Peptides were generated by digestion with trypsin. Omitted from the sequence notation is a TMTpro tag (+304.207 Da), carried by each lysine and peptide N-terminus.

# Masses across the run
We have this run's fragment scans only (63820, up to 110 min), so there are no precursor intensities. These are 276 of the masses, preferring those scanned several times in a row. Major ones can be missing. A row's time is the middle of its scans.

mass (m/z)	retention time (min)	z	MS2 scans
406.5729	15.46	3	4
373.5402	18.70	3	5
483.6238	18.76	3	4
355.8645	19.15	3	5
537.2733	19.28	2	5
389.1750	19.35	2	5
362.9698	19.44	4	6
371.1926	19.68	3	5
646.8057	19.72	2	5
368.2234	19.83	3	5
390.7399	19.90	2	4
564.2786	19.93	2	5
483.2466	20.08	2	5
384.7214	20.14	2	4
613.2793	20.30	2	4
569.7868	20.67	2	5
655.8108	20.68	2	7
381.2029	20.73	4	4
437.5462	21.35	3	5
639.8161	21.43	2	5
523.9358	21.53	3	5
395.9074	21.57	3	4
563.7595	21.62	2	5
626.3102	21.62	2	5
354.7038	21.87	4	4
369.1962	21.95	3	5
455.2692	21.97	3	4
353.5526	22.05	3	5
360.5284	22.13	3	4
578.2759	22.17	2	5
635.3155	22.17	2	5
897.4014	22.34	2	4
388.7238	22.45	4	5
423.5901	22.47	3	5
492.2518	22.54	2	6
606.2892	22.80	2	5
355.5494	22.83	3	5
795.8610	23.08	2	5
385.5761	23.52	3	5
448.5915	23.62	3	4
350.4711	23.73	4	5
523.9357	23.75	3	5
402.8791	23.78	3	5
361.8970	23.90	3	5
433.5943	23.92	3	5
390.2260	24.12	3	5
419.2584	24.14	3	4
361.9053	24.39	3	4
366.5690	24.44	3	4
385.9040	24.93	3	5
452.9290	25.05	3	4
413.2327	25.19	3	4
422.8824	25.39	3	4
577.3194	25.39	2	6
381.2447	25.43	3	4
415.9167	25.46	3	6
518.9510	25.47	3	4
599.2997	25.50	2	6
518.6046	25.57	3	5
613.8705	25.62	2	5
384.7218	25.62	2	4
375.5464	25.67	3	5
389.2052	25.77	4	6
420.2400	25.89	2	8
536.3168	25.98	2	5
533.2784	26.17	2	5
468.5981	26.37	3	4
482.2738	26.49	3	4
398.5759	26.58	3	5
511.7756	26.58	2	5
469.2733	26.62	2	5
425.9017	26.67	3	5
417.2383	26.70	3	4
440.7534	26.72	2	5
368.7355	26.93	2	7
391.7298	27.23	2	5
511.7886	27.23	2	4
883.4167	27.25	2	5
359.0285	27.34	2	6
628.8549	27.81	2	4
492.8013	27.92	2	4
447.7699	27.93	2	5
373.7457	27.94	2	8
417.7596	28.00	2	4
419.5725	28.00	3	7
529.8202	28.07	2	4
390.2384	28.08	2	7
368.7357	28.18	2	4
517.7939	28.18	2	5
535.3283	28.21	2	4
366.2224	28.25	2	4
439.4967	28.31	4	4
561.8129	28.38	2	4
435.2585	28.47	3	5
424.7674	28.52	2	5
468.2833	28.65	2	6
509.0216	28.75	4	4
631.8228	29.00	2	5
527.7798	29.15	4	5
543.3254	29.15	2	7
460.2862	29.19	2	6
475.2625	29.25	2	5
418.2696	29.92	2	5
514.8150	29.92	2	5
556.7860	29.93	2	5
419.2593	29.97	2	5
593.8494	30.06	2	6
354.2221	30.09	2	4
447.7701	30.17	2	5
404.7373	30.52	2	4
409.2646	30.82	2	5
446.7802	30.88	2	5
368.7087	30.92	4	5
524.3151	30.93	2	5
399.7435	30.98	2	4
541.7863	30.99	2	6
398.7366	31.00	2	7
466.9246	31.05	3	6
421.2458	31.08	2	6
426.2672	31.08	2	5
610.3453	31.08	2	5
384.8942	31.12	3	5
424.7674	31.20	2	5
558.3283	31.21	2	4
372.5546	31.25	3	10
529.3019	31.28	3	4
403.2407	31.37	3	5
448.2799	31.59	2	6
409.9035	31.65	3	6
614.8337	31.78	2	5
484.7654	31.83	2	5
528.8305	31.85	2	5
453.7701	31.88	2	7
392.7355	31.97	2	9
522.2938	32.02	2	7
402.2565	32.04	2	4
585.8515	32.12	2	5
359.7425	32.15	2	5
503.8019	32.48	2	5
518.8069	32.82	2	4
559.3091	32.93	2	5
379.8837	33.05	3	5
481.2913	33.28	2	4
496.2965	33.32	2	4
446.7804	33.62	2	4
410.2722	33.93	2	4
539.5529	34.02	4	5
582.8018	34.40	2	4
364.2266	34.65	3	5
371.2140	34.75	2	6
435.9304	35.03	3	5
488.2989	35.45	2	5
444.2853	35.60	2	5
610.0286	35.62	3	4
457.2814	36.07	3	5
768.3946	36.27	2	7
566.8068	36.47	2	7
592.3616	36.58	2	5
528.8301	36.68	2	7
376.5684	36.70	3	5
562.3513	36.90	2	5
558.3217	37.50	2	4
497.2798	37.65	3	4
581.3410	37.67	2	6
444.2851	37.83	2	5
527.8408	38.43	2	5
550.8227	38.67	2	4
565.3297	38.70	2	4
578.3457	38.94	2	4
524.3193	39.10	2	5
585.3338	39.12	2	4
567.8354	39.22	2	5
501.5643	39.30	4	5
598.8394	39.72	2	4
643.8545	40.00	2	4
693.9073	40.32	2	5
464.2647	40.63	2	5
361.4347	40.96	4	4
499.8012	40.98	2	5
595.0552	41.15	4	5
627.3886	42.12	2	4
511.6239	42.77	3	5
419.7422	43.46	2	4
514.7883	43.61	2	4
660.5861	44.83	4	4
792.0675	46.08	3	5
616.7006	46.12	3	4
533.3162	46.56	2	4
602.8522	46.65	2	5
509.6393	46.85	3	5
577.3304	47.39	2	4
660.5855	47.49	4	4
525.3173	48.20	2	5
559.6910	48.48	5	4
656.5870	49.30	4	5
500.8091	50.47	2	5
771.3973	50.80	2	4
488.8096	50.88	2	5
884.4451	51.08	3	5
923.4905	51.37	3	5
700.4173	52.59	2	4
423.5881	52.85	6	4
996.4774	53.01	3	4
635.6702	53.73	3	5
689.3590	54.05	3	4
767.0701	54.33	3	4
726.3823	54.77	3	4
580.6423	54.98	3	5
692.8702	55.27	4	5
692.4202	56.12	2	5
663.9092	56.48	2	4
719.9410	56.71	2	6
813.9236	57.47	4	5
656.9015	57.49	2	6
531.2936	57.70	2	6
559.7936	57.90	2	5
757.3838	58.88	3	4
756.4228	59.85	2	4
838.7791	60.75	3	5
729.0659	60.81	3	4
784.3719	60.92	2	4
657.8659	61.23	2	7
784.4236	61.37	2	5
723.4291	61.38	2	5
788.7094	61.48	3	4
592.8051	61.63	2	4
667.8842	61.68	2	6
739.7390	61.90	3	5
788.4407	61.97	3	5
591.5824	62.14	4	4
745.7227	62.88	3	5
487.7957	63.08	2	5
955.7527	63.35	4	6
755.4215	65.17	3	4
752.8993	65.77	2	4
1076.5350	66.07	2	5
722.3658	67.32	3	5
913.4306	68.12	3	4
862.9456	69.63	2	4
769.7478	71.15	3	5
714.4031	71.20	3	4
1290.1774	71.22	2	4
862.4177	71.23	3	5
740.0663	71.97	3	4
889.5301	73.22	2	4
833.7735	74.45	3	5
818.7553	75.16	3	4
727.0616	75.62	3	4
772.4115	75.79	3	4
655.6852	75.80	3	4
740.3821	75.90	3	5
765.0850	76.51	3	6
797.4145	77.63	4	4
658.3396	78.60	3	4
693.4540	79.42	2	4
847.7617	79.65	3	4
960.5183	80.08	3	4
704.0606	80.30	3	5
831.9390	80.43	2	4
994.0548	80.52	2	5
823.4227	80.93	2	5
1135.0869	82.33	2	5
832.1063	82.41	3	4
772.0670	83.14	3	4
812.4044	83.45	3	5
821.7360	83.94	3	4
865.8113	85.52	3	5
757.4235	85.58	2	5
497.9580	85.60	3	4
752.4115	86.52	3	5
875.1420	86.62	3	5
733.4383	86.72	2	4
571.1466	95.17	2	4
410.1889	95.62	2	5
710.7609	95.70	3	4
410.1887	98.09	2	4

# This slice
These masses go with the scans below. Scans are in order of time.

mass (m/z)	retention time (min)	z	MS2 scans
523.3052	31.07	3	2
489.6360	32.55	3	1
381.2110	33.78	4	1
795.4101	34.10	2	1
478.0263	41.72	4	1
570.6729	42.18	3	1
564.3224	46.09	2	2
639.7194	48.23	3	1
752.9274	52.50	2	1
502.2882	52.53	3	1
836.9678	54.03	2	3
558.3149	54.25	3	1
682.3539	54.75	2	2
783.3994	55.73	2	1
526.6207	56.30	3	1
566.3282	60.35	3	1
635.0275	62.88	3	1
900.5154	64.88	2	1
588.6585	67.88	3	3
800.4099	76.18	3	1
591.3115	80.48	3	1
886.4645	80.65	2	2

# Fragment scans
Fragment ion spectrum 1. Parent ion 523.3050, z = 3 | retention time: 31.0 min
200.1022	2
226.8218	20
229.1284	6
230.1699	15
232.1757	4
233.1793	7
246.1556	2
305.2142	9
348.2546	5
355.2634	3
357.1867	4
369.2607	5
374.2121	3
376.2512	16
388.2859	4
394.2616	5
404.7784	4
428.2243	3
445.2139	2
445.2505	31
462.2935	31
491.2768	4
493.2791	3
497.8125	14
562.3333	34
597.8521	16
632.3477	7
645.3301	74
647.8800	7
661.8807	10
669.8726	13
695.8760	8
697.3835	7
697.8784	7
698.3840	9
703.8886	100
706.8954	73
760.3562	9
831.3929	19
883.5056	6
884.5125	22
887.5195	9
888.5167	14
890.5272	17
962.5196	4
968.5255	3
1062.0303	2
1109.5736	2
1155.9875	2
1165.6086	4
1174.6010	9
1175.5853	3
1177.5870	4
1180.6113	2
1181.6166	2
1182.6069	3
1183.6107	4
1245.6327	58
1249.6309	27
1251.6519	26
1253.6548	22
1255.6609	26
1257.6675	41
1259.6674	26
Peptide candidates:
1) KADAEAQAR [confident]
Fragment assignments: 645.3301 [y6], 562.3333 [b5^2], 445.2505 [y4], 462.2935 [b3^2], 831.3929 [y8], 597.8521 [b6^2], 497.8125 [b4^2], 661.8807 [b7^2], 305.2142 [cleaved tag], 760.3562 [y7], 229.1284 [y2-NH3], 369.2607 [b1^2], 357.1867 [y3-NH3], 404.7784 [b2^2], 374.2121 [y3], 428.2243 [y4-NH3], 246.1556 [y2]

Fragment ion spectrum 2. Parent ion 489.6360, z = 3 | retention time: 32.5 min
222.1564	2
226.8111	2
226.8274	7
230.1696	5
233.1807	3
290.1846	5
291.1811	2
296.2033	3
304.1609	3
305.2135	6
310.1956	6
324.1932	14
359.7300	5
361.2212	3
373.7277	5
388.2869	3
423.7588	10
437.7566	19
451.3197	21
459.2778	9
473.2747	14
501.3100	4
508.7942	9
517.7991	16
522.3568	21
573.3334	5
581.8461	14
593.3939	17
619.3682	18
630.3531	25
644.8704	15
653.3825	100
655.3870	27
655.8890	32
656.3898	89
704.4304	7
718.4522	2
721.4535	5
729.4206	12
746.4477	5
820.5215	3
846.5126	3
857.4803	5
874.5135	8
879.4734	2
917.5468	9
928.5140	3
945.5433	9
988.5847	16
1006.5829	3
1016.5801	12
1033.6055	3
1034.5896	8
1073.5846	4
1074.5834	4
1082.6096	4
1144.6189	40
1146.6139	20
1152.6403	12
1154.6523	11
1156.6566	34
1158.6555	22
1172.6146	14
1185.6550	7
Peptide candidates:
1) RGEVQAAK [confident]
Fragment assignments: 630.3531 [b3-NH3], 522.3568 [y2], 451.3197 [y1], 437.7566 [b5^2], 593.3939 [y3], 988.5847 [a7], 473.2747 [b6^2], 324.1932 [b3^2], 729.4206 [b4-NH3], 1016.5801 [b7], 917.5468 [a6], 508.7942 [b7^2], 945.5433 [b6], 874.5135 [b5], 704.4304 [y4-NH3], 305.2135 [cleaved tag], 857.4803 [b5-NH3], 721.4535 [y4], 373.7277 [b4^2], 746.4477 [b4], 501.3100 [b2-NH3], 928.5140 [b6-NH3], 846.5126 [a5], 820.5215 [y5], 1006.5829 [y7], 718.4522 [a4]

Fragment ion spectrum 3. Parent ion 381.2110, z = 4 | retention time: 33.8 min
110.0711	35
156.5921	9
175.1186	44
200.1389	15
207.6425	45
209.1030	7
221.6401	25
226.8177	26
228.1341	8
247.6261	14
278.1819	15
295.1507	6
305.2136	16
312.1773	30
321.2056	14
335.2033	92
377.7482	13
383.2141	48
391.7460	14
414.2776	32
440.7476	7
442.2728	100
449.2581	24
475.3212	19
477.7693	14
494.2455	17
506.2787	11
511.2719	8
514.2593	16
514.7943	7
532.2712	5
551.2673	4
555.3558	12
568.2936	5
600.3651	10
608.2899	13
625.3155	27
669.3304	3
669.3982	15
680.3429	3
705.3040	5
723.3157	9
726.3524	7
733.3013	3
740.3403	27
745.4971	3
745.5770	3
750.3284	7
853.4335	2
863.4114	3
Peptide candidates:
1) HLNIDGGQAHR [confident]
Fragment assignments: 442.2728 [b1], 335.2033 [b3^2], 383.2141 [y3], 175.1186 [y1], 110.0711 [immonium H], 414.2776 [a1], 312.1773 [y2], 740.3403 [y7], 625.3155 [y6], 221.6401 [b1^2], 449.2581 [b5^2], 494.2455 [y4-NH3], 305.2136 [cleaved tag], 200.1389 [internal LN-CO], 278.1819 [b2^2], 669.3982 [b3], 391.7460 [b4^2], 477.7693 [b6^2], 247.6261 [y4-NH3^2], 608.2899 [y6-NH3], 555.3558 [b2], 506.2787 [b7^2], 723.3157 [y7-NH3], 156.5921 [y2^2], 228.1341 [internal LN], 511.2719 [y4], 209.1030 [internal AH], 440.7476 [b5-NH3^2], 295.1507 [y2-NH3], 532.2712 [y10-NH3^2], 568.2936 [y5], 551.2673 [y5-NH3], 853.4335 [y8]

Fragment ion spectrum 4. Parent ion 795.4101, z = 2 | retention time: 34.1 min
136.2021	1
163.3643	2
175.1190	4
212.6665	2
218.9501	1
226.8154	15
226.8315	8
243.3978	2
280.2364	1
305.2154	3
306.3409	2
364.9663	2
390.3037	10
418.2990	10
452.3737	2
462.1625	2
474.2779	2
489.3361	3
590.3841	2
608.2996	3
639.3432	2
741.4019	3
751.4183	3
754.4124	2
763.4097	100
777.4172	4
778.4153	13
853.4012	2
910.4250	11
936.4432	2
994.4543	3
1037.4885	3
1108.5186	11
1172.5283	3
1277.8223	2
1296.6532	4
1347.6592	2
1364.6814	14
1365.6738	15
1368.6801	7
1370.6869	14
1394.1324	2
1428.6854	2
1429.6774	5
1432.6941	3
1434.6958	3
Peptide candidates:
1) IATM(+15.99)GSTGTSSTR [fairly confident]
Fragment assignments: 763.4097 [parent-CH4SO^2], 1108.5186 [y12-CH4SO], 418.2990 [b1], 390.3037 [a1], 175.1190 [y1], 1296.6532 [b11-H2O], 1172.5283 [y12], 489.3361 [b2], 305.2154 [cleaved tag], 1037.4885 [y11-CH4SO], 608.2996 [y6], 853.4012 [y9], 936.4432 [y10-CH4SO], 590.3841 [b3]

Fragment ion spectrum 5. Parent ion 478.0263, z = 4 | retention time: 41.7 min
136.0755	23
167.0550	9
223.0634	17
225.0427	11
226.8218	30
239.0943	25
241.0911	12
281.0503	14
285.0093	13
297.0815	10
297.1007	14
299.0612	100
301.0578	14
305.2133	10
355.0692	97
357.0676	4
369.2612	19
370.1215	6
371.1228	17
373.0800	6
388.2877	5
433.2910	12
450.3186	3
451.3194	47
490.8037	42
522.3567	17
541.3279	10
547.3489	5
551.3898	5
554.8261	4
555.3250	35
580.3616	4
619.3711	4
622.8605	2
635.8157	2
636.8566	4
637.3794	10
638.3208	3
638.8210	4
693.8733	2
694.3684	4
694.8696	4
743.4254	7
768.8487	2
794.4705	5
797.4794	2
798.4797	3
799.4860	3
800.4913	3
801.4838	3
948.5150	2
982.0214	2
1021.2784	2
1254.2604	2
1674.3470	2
Peptide candidates:
1) KQDEYDAK [confident]
Fragment assignments: 451.3194 [y1], 490.8037 [b3^2], 555.3250 [b4^2], 136.0755 [immonium Y], 369.2612 [b1^2], 522.3567 [y2], 433.2910 [b2^2], 637.3794 [y3], 305.2133 [cleaved tag], 636.8566 [b5^2], 694.8696 [b6^2+i], 619.3711 [y3-H2O], 694.3684 [b6^2]

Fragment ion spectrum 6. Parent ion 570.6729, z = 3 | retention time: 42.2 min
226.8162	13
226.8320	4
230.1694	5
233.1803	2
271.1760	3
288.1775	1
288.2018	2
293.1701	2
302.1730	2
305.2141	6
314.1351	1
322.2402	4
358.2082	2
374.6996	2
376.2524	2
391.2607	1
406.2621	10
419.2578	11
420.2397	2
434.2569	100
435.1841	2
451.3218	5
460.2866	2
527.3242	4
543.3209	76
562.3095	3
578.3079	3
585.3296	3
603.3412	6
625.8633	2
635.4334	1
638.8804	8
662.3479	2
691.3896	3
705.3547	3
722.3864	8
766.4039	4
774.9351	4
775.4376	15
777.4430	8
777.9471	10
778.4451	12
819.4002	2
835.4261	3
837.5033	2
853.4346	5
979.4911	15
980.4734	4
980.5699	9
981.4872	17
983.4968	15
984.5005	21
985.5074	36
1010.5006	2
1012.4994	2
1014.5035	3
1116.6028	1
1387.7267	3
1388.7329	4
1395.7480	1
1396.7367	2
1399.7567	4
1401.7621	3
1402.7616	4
Peptide candidates: unknown

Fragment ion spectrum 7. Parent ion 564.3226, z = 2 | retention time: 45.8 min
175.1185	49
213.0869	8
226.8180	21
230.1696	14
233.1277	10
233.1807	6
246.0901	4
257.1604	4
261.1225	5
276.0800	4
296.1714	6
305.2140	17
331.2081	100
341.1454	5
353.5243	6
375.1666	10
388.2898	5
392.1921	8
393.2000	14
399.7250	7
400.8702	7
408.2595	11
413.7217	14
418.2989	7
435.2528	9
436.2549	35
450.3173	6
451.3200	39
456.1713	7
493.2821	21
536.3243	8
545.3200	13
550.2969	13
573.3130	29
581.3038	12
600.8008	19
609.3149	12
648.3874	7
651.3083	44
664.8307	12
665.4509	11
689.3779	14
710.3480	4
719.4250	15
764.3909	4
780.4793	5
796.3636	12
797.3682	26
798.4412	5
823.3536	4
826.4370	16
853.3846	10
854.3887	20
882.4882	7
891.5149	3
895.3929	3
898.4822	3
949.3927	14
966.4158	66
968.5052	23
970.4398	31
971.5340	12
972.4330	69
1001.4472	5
Peptide candidates:
1) IETAYAR [fairly confident]
Fragment assignments: 175.1185 [y1], 305.2140 [cleaved tag], 719.4250 [b4], 581.3038 [y5], 392.1921 [y3-NH3], 648.3874 [b3], 882.4882 [b5], 418.2989 [b1], 710.3480 [y6]

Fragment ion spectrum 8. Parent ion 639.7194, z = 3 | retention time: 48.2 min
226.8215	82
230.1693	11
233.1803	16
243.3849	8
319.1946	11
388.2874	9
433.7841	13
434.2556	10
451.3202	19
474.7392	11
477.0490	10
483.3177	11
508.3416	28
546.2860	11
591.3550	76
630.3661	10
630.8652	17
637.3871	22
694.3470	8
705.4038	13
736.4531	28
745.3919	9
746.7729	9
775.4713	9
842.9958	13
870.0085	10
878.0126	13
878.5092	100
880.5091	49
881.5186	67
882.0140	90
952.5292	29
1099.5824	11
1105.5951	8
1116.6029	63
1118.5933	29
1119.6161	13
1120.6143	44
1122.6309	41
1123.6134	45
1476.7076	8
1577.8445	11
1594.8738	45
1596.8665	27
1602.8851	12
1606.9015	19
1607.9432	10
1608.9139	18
Peptide candidates:
1) Q(+0.98)KVTDVEGK [confident]
Fragment assignments: 591.3550 [b5^2], 952.5292 [y6], 508.3416 [y2], 736.4531 [y4], 637.3871 [y3], 451.3202 [y1], 705.4038 [b7^2], 433.7841 [b2^2], 483.3177 [b3^2], 319.1946 [y3^2], 434.2556 [b1]

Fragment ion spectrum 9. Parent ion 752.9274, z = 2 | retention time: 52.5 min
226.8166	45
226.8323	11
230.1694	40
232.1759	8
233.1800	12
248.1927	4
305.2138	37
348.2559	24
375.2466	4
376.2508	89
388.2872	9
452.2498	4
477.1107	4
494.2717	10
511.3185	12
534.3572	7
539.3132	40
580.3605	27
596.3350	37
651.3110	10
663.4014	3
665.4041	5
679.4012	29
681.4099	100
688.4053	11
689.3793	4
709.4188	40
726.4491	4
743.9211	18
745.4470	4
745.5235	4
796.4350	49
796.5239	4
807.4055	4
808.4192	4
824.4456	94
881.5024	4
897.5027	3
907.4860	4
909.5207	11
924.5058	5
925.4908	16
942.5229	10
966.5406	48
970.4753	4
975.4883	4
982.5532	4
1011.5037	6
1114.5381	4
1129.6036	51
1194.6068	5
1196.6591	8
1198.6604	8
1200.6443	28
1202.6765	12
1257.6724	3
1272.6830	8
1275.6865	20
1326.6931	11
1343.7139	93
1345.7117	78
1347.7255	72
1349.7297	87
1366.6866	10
Peptide candidates:
1) AYGIDTKE [confident]
Fragment assignments: 681.4099 [y3], 824.4456 [b5], 376.2508 [b1], 1129.6036 [y7], 796.4350 [y4], 966.5406 [y6], 709.4188 [b4], 539.3132 [b2], 305.2138 [cleaved tag], 596.3350 [b3], 679.4012 [b7^2], 580.3605 [y2], 348.2559 [a1], 743.9211 [parent-H2O^2], 925.4908 [b6], 511.3185 [a2], 909.5207 [y5], 534.3572 [internal TK], 907.4860 [b6-H2O], 897.5027 [a6], 663.4014 [y3-H2O]

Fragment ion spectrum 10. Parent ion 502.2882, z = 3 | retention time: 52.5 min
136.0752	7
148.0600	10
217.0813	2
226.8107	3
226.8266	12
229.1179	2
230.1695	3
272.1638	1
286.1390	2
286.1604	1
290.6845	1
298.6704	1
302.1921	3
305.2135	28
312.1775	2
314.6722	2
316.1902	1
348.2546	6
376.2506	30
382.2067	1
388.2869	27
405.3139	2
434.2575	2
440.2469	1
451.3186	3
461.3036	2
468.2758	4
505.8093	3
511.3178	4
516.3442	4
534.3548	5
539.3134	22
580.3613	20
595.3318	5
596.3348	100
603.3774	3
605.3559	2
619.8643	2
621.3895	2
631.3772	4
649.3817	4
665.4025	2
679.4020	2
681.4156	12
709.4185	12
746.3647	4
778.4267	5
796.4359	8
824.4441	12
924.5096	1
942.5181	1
Same neutral mass as scan 9, in a different charge state and at about the same time. The peaks in common include scan 9's b1, b2, b3, b4, b5, b7^2, y2 and y4.
Peptide candidates:
1) AYGIDTKE [confident]
Fragment assignments: 596.3348 [b3], 376.2506 [b1], 305.2135 [cleaved tag], 539.3134 [b2], 580.3613 [y2], 709.4185 [b4], 824.4441 [b5], 148.0600 [y1], 796.4359 [y4], 136.0752 [immonium Y], 348.2546 [a1], 534.3548 [internal TK], 778.4267 [y4-H2O], 516.3442 [internal TK-H2O], 649.3817 [internal DTK], 511.3178 [a2], 679.4020 [b7^2], 286.1390 [internal GID], 229.1179 [internal ID], 217.0813 [internal DT], 290.6845 [y2^2]

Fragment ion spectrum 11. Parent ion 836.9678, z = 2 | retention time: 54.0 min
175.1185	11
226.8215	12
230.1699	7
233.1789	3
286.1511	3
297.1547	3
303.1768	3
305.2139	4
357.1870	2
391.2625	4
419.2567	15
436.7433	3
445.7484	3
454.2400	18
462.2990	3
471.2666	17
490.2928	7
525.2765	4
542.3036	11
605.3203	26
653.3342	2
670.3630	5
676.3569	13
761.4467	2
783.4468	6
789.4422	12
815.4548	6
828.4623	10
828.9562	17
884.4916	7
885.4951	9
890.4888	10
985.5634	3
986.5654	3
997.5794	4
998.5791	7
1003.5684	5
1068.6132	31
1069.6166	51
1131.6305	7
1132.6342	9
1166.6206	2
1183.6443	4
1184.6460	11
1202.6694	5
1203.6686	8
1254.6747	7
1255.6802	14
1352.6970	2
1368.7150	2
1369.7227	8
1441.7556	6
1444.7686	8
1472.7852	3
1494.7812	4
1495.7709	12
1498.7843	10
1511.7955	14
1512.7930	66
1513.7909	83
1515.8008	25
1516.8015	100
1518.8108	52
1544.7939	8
Peptide candidates:
1) NADALTLQAPAQR [confident]
Fragment assignments: 1068.6132 [y10], 605.3203 [b3], 454.2400 [y4-NH3], 471.2666 [y4], 419.2567 [b1], 676.3569 [b4], 789.4422 [b5], 175.1185 [y1], 542.3036 [y5], 890.4888 [b6], 1132.6342 [b8+i], 884.4916 [y8], 1254.6747 [y12], 1131.6305 [b8], 490.2928 [b2], 783.4468 [y7], 670.3630 [y6], 1003.5684 [b7], 1202.6694 [b9], 305.2139 [cleaved tag], 1183.6443 [y11], 525.2765 [y5-NH3], 997.5794 [y9], 391.2625 [a1], 286.1511 [y2-NH3], 297.1547 [internal QAP], 462.2990 [a2], 303.1768 [y2], 985.5634 [b7-H2O], 357.1870 [y3-NH3], 761.4467 [a5], 653.3342 [y6-NH3], 1166.6206 [y11-NH3]

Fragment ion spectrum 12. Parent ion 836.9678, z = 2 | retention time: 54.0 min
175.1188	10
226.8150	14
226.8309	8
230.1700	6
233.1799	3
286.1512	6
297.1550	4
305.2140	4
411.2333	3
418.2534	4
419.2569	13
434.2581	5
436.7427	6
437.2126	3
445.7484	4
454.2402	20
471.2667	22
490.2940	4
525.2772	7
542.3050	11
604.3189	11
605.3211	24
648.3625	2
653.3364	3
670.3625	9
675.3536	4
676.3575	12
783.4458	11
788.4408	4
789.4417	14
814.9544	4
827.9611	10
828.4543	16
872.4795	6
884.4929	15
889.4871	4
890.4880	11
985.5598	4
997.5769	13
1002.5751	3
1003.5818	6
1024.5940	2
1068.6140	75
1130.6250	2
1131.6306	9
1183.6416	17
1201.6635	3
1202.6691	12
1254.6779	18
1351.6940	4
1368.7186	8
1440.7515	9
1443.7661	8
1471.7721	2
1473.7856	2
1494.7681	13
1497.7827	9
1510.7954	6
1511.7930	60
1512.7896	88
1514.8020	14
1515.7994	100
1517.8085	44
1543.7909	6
Same precursor as scan 11 and at about the same time. The peaks in common include scan 11's y5, y6, y7, y8, y9, y10, y11 and y12.
Peptide candidates:
1) NADALTLQAPAQR [confident]
Fragment assignments: 1068.6140 [y10], 605.3211 [b3], 471.2667 [y4], 454.2402 [y4-NH3], 1254.6779 [y12], 1183.6416 [y11], 828.4543 [parent-NH3^2], 884.4929 [y8], 789.4417 [b5], 419.2569 [b1], 997.5769 [y9], 676.3575 [b4], 1202.6691 [b9], 542.3050 [y5], 890.4880 [b6], 783.4458 [y7], 827.9611 [parent-H2O^2], 175.1188 [y1], 670.3625 [y6], 1131.6306 [b8], 525.2772 [y5-NH3], 872.4795 [b6-H2O], 1003.5818 [b7], 286.1512 [y2-NH3], 490.2940 [b2], 985.5598 [b7-H2O], 297.1550 [internal QAP], 305.2140 [cleaved tag], 653.3364 [y6-NH3], 648.3625 [a4]

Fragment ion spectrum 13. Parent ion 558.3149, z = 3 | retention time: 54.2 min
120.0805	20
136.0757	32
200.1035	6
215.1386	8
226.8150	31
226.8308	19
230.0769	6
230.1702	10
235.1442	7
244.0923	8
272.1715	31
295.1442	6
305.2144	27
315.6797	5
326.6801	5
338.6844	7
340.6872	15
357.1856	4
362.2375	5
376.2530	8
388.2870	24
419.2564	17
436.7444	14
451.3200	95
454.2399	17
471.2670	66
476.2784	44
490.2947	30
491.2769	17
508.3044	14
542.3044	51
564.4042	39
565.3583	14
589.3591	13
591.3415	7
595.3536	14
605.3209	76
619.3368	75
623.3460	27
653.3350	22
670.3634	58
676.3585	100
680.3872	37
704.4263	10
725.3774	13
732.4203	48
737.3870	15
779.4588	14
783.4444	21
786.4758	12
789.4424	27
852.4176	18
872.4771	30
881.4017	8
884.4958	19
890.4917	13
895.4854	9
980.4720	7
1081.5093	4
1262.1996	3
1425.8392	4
The same neutral mass as scan 11, at another charge and at about the same time. Recurring here: scan 11's b4, b5, b6, y4, y5, y6, y7 and y8.
Peptide candidates:
1) NADALTLQAPAQR [confident]
Fragment assignments: 676.3585 [b4], 605.3209 [b3], 471.2670 [y4], 670.3634 [y6], 542.3044 [y5], 490.2947 [b2], 872.4771 [b6-H2O], 789.4424 [b5], 305.2144 [cleaved tag], 653.3350 [y6-NH3], 783.4444 [y7], 884.4958 [y8], 419.2564 [b1], 454.2399 [y4-NH3], 890.4917 [b6], 215.1386 [internal LT], 200.1035 [internal QA], 357.1856 [y3-NH3]
Further peaks fit a co-eluting peptide: GGGFGGDQELK/3 at m/z 558.31, with 451.3200 [y1], 476.2784 [b3], 564.4042 [y2], 623.3460 [b4], 737.3870 [b6], 852.4176 [b7], 980.4720 [b8]

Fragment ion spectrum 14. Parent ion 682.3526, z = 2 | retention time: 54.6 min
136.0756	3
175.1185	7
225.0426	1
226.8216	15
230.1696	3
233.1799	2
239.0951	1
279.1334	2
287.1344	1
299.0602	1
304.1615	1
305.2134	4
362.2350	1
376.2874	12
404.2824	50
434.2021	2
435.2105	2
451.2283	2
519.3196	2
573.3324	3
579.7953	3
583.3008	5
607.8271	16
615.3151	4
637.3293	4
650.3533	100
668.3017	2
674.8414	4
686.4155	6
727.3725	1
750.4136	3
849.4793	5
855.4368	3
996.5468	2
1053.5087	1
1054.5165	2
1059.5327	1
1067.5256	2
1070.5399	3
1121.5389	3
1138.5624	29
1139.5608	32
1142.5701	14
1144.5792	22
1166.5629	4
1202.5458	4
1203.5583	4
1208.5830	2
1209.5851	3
Peptide candidates:
1) GM(+15.99)QLYFER [fairly confident]
Fragment assignments: 650.3533 [parent-CH4SO^2], 175.1185 [y1], 686.4155 [b4-CH4SO], 849.4793 [b5-CH4SO], 305.2134 [cleaved tag], 637.3293 [b3], 573.3324 [b3-CH4SO], 136.0756 [immonium Y], 855.4368 [y6], 750.4136 [b4], 996.5468 [b6-CH4SO], 451.2283 [y3], 434.2021 [y3-NH3], 362.2350 [b1], 304.1615 [y2], 287.1344 [y2-NH3], 727.3725 [y5]

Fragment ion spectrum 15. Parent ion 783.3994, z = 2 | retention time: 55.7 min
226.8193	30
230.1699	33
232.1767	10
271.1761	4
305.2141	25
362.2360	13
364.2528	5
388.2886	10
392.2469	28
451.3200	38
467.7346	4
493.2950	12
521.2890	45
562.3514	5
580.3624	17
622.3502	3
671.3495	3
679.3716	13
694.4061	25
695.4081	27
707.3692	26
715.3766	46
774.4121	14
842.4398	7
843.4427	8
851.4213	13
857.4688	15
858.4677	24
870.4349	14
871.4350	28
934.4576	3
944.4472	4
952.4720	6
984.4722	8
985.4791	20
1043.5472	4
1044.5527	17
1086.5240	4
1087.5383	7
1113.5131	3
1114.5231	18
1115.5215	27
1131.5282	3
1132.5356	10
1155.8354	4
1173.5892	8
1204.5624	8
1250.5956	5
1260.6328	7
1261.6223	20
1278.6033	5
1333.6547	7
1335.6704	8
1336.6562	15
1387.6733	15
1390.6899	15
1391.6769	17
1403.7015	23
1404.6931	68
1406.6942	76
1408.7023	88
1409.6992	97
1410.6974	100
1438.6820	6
Peptide candidates:
1) GPYNDTYYIR [fairly confident]
Fragment assignments: 715.3766 [y5], 305.2141 [cleaved tag], 1391.6769 [b9], 851.4213 [b5], 362.2360 [b1], 1204.5624 [y9], 952.4720 [b6], 1278.6033 [b8], 1250.5956 [a8], 944.4472 [y7], 271.1761 [y2-NH3], 934.4576 [b6-H2O], 622.3502 [b3]
Further peaks fit a co-eluting peptide: SEWYNEK/2 at m/z 782.42, with 451.3200 [y1], 521.2890 [b2], 580.3624 [y2], 694.4061 [y3], 707.3692 [b3], 857.4688 [y4], 870.4349 [b4], 984.4722 [b5], 1043.5472 [y5], 1113.5131 [b6]

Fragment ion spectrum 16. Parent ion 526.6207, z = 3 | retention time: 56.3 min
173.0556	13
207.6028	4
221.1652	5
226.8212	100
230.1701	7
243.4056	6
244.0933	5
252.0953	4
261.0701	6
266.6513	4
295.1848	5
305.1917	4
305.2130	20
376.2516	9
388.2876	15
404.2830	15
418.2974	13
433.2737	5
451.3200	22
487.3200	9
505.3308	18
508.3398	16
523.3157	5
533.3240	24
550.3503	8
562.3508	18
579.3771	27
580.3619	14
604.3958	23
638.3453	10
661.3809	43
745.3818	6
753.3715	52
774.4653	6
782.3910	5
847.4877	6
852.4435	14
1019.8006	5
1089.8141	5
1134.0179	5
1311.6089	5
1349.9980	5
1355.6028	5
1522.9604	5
Peptide candidates:
1) AFDDVM(+15.99)AGK [confident]
Fragment assignments: 753.3715 [b4], 579.3771 [y3], 451.3200 [y1], 305.2130 [cleaved tag], 562.3508 [y3-NH3], 508.3398 [y2], 852.4435 [b5], 638.3453 [b3], 376.2516 [b1], 523.3157 [b2]

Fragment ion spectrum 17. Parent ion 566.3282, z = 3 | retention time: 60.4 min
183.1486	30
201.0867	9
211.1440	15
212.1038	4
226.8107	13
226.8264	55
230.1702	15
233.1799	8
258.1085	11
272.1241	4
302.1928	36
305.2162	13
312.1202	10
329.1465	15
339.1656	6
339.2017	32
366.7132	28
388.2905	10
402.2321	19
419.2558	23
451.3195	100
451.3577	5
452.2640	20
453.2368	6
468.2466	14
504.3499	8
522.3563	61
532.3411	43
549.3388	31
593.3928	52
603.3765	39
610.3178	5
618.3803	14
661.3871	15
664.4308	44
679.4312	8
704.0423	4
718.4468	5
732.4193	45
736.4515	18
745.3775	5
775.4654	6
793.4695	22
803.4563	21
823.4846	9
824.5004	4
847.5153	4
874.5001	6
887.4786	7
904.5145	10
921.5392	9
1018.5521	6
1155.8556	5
Peptide candidates:
1) NIAEAASGIDK [confident]
Fragment assignments: 451.3195 [y1], 732.4193 [b4], 532.3411 [b2], 603.3765 [b3], 419.2558 [b1], 803.4563 [b5], 736.4515 [y4], 305.2162 [cleaved tag], 823.4846 [y5], 679.4312 [y3], 504.3499 [a2], 1018.5521 [b8], 874.5001 [b6], 775.4654 [a5], 718.4468 [y4-H2O], 272.1241 [internal AEA]

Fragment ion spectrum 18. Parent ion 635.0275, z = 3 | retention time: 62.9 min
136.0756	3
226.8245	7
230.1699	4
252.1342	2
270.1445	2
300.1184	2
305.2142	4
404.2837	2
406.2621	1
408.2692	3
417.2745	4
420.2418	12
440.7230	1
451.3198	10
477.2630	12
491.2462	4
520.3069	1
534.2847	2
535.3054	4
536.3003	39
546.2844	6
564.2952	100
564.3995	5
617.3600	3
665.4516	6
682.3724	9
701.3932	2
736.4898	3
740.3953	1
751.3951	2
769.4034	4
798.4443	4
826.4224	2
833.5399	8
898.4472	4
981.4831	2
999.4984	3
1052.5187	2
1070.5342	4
Peptide candidates:
1) TEFSETAPATLK [confident]
Fragment assignments: 451.3198 [y1], 682.3724 [b3], 833.5399 [y5], 665.4516 [y3], 564.3995 [y2], 898.4472 [b5], 305.2142 [cleaved tag], 535.3054 [b2], 769.4034 [b4], 1070.5342 [b7], 417.2745 [y5^2], 999.4984 [b6], 736.4898 [y4], 408.2692 [y5-H2O^2], 981.4831 [b6-H2O], 1052.5187 [b7-H2O], 270.1445 [internal TAP], 751.3951 [b4-H2O], 252.1342 [internal TAP-H2O], 406.2621 [b1]

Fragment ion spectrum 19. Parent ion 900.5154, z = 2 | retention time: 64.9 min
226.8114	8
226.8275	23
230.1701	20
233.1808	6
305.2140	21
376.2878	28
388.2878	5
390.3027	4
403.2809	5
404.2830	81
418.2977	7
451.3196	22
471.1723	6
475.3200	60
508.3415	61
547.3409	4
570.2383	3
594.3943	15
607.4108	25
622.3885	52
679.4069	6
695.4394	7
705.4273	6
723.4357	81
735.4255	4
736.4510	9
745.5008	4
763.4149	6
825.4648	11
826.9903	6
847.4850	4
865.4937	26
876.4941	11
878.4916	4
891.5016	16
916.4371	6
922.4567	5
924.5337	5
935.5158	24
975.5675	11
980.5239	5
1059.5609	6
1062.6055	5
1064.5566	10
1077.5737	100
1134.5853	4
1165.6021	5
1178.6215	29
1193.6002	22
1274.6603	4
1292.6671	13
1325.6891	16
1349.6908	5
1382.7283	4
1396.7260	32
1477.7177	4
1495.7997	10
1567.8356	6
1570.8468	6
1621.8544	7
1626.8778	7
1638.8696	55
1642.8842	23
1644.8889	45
Peptide candidates:
1) IESELVSSKAE [fairly confident]
Fragment assignments: 305.2140 [cleaved tag], 891.5016 [parent-H2O^2], 825.4648 [y5], 975.5675 [b6], 876.4941 [b5], 418.2977 [b1], 826.9903 [b10^2], 763.4149 [b4], 924.5337 [y6], 1062.6055 [b7], 390.3027 [a1], 547.3409 [b2], 735.4255 [a4], 1382.7283 [y10]
Further peaks fit a co-eluting peptide: VAFTPDEEVGK/2 at m/z 900.51, with 451.3196 [y1], 475.3200 [b2], 508.3415 [y2], 607.4108 [y3], 622.3885 [b3], 723.4357 [b4], 736.4510 [y4], 865.4937 [y5], 935.5158 [b6], 980.5239 [y6], 1064.5566 [b7], 1077.5737 [y7], 1178.6215 [y8], 1193.6002 [b8], 1292.6671 [b9], 1325.6891 [y9], 1349.6908 [b10], 1396.7260 [y10]

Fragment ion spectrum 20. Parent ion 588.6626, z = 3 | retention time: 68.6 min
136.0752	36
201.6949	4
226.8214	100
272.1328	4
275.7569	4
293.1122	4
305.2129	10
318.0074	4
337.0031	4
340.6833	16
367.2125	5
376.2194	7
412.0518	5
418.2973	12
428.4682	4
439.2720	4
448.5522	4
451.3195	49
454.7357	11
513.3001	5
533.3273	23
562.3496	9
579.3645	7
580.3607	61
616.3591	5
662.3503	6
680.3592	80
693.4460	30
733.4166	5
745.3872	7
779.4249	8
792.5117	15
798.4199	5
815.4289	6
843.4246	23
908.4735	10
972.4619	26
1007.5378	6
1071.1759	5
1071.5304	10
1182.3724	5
Peptide candidates:
1) LDM(+15.99)YEVIEK [confident]
Fragment assignments: 680.3592 [b3], 580.3607 [y2], 451.3195 [y1], 136.0752 [immonium Y], 693.4460 [y3], 972.4619 [b5], 533.3273 [b2], 843.4246 [b4], 792.5117 [y4], 418.2973 [b1], 305.2129 [cleaved tag], 1071.5304 [b6], 562.3496 [y2-H2O], 779.4249 [b4-CH4SO], 1007.5378 [b6-CH4SO], 815.4289 [a4], 662.3503 [b3-H2O], 616.3591 [b3-CH4SO], 293.1122 [internal YE]

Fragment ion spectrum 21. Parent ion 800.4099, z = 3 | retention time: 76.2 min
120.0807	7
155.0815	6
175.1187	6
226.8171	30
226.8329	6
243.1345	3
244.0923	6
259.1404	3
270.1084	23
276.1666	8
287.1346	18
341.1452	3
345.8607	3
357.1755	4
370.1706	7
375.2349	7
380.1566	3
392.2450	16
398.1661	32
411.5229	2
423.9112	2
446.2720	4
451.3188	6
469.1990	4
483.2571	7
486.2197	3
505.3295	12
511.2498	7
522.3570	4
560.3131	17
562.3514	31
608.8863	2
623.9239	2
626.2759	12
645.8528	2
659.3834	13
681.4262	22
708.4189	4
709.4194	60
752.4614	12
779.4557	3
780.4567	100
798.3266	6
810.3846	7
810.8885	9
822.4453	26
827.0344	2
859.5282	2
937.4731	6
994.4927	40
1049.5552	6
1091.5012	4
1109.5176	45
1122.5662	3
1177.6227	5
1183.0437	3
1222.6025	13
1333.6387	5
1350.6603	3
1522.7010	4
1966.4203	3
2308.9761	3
Peptide candidates:
1) SIGFAPGDQLDGDYVNAVTR [confident]
Fragment assignments: 780.4567 [b5], 709.4194 [b4], 1109.5176 [y10], 994.4927 [y9], 398.1661 [internal PGDQ], 562.3514 [b3], 822.4453 [y7], 270.1084 [internal PGD], 681.4262 [a4], 560.3131 [y5], 392.2450 [b1], 659.3834 [y6], 1222.6025 [y11], 505.3295 [b2], 752.4614 [a5], 626.2759 [internal PGDQLD], 810.8885 [y15^2+i], 276.1666 [y2], 375.2349 [y3], 120.0807 [immonium F], 511.2498 [internal PGDQL], 810.3846 [y15^2], 937.4731 [y8], 175.1187 [y1], 1049.5552 [b8], 155.0815 [internal PG], 244.0923 [internal DQ], 1333.6387 [y12-NH3], 1177.6227 [b9], 357.1755 [internal DQL], 1522.7010 [y14], 446.2720 [y4], 1091.5012 [y10-H2O], 259.1404 [y2-NH3], 1350.6603 [y12], 341.1452 [internal APGD]

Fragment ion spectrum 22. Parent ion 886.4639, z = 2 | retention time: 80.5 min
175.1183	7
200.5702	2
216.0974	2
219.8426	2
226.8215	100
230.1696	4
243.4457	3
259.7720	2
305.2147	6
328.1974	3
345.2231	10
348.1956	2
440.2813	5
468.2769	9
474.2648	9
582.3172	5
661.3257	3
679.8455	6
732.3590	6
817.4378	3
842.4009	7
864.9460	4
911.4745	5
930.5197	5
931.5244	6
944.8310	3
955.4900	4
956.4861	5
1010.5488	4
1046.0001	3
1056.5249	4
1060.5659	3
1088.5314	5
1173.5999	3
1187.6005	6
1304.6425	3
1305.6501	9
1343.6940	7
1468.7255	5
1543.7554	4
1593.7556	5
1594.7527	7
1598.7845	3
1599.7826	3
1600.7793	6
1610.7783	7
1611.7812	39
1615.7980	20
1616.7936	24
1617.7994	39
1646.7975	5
Peptide candidates:
1) YNMELTLEEAVR [confident]
Fragment assignments: 345.2231 [y3], 468.2769 [b1], 474.2648 [y4], 175.1183 [y1], 842.4009 [b4], 305.2147 [cleaved tag], 440.2813 [a1], 930.5197 [y8], 582.3172 [b2], 1056.5249 [b6], 955.4900 [b5], 1304.6425 [y11], 817.4378 [y7], 328.1974 [y3-NH3]

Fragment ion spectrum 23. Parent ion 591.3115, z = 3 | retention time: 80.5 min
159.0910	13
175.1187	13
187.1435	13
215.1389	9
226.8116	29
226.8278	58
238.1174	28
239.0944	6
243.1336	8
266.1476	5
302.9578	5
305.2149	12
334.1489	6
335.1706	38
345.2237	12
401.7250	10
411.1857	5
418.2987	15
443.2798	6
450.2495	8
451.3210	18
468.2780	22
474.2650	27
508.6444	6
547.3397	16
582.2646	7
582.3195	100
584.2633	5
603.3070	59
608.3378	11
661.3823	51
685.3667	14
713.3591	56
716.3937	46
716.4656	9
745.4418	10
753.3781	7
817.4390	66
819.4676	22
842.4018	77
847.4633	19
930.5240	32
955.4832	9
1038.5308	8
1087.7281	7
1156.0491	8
The same neutral mass as scan 22, in a different charge state and at about the same time. Shared peaks include that scan's b2, b4, b5, y1, y3, y4, y7 and y8.
Peptide candidates:
1) YNMELTLEEAVR [confident]
Fragment assignments: 582.3195 [b2], 842.4018 [b4], 817.4390 [y7], 603.3070 [y5], 713.3591 [b3], 716.3937 [y6], 930.5240 [y8], 474.2650 [y4], 468.2780 [b1], 685.3667 [a3], 175.1187 [y1], 187.1435 [internal LT-CO], 345.2237 [y3], 305.2149 [cleaved tag], 955.4832 [b5], 215.1389 [internal LT], 243.1336 [internal EL], 1038.5308 [b6-H2O]

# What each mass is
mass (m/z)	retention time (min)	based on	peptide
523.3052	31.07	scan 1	KADAEAQAR
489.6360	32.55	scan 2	RGEVQAAK
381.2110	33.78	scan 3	HLNIDGGQAHR
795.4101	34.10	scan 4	IATM(+15.99)GSTGTSSTR
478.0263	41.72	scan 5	KQDEYDAK
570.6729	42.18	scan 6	unassigned
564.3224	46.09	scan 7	IETAYAR
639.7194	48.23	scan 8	Q(+0.98)KVTDVEGK
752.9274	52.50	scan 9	AYGIDTKE
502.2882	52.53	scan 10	AYGIDTKE
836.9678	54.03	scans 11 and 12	NADALTLQAPAQR
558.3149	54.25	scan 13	NADALTLQAPAQR
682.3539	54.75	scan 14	GM(+15.99)QLYFER
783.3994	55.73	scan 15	GPYNDTYYIR
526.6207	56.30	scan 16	AFDDVM(+15.99)AGK
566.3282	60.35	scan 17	NIAEAASGIDK
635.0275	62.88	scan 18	TEFSETAPATLK
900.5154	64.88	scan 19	IESELVSSKAE
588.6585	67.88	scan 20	LDM(+15.99)YEVIEK
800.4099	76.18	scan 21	SIGFAPGDQLDGDYVNAVTR
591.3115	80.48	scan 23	YNMELTLEEAVR
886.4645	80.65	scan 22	YNMELTLEEAVR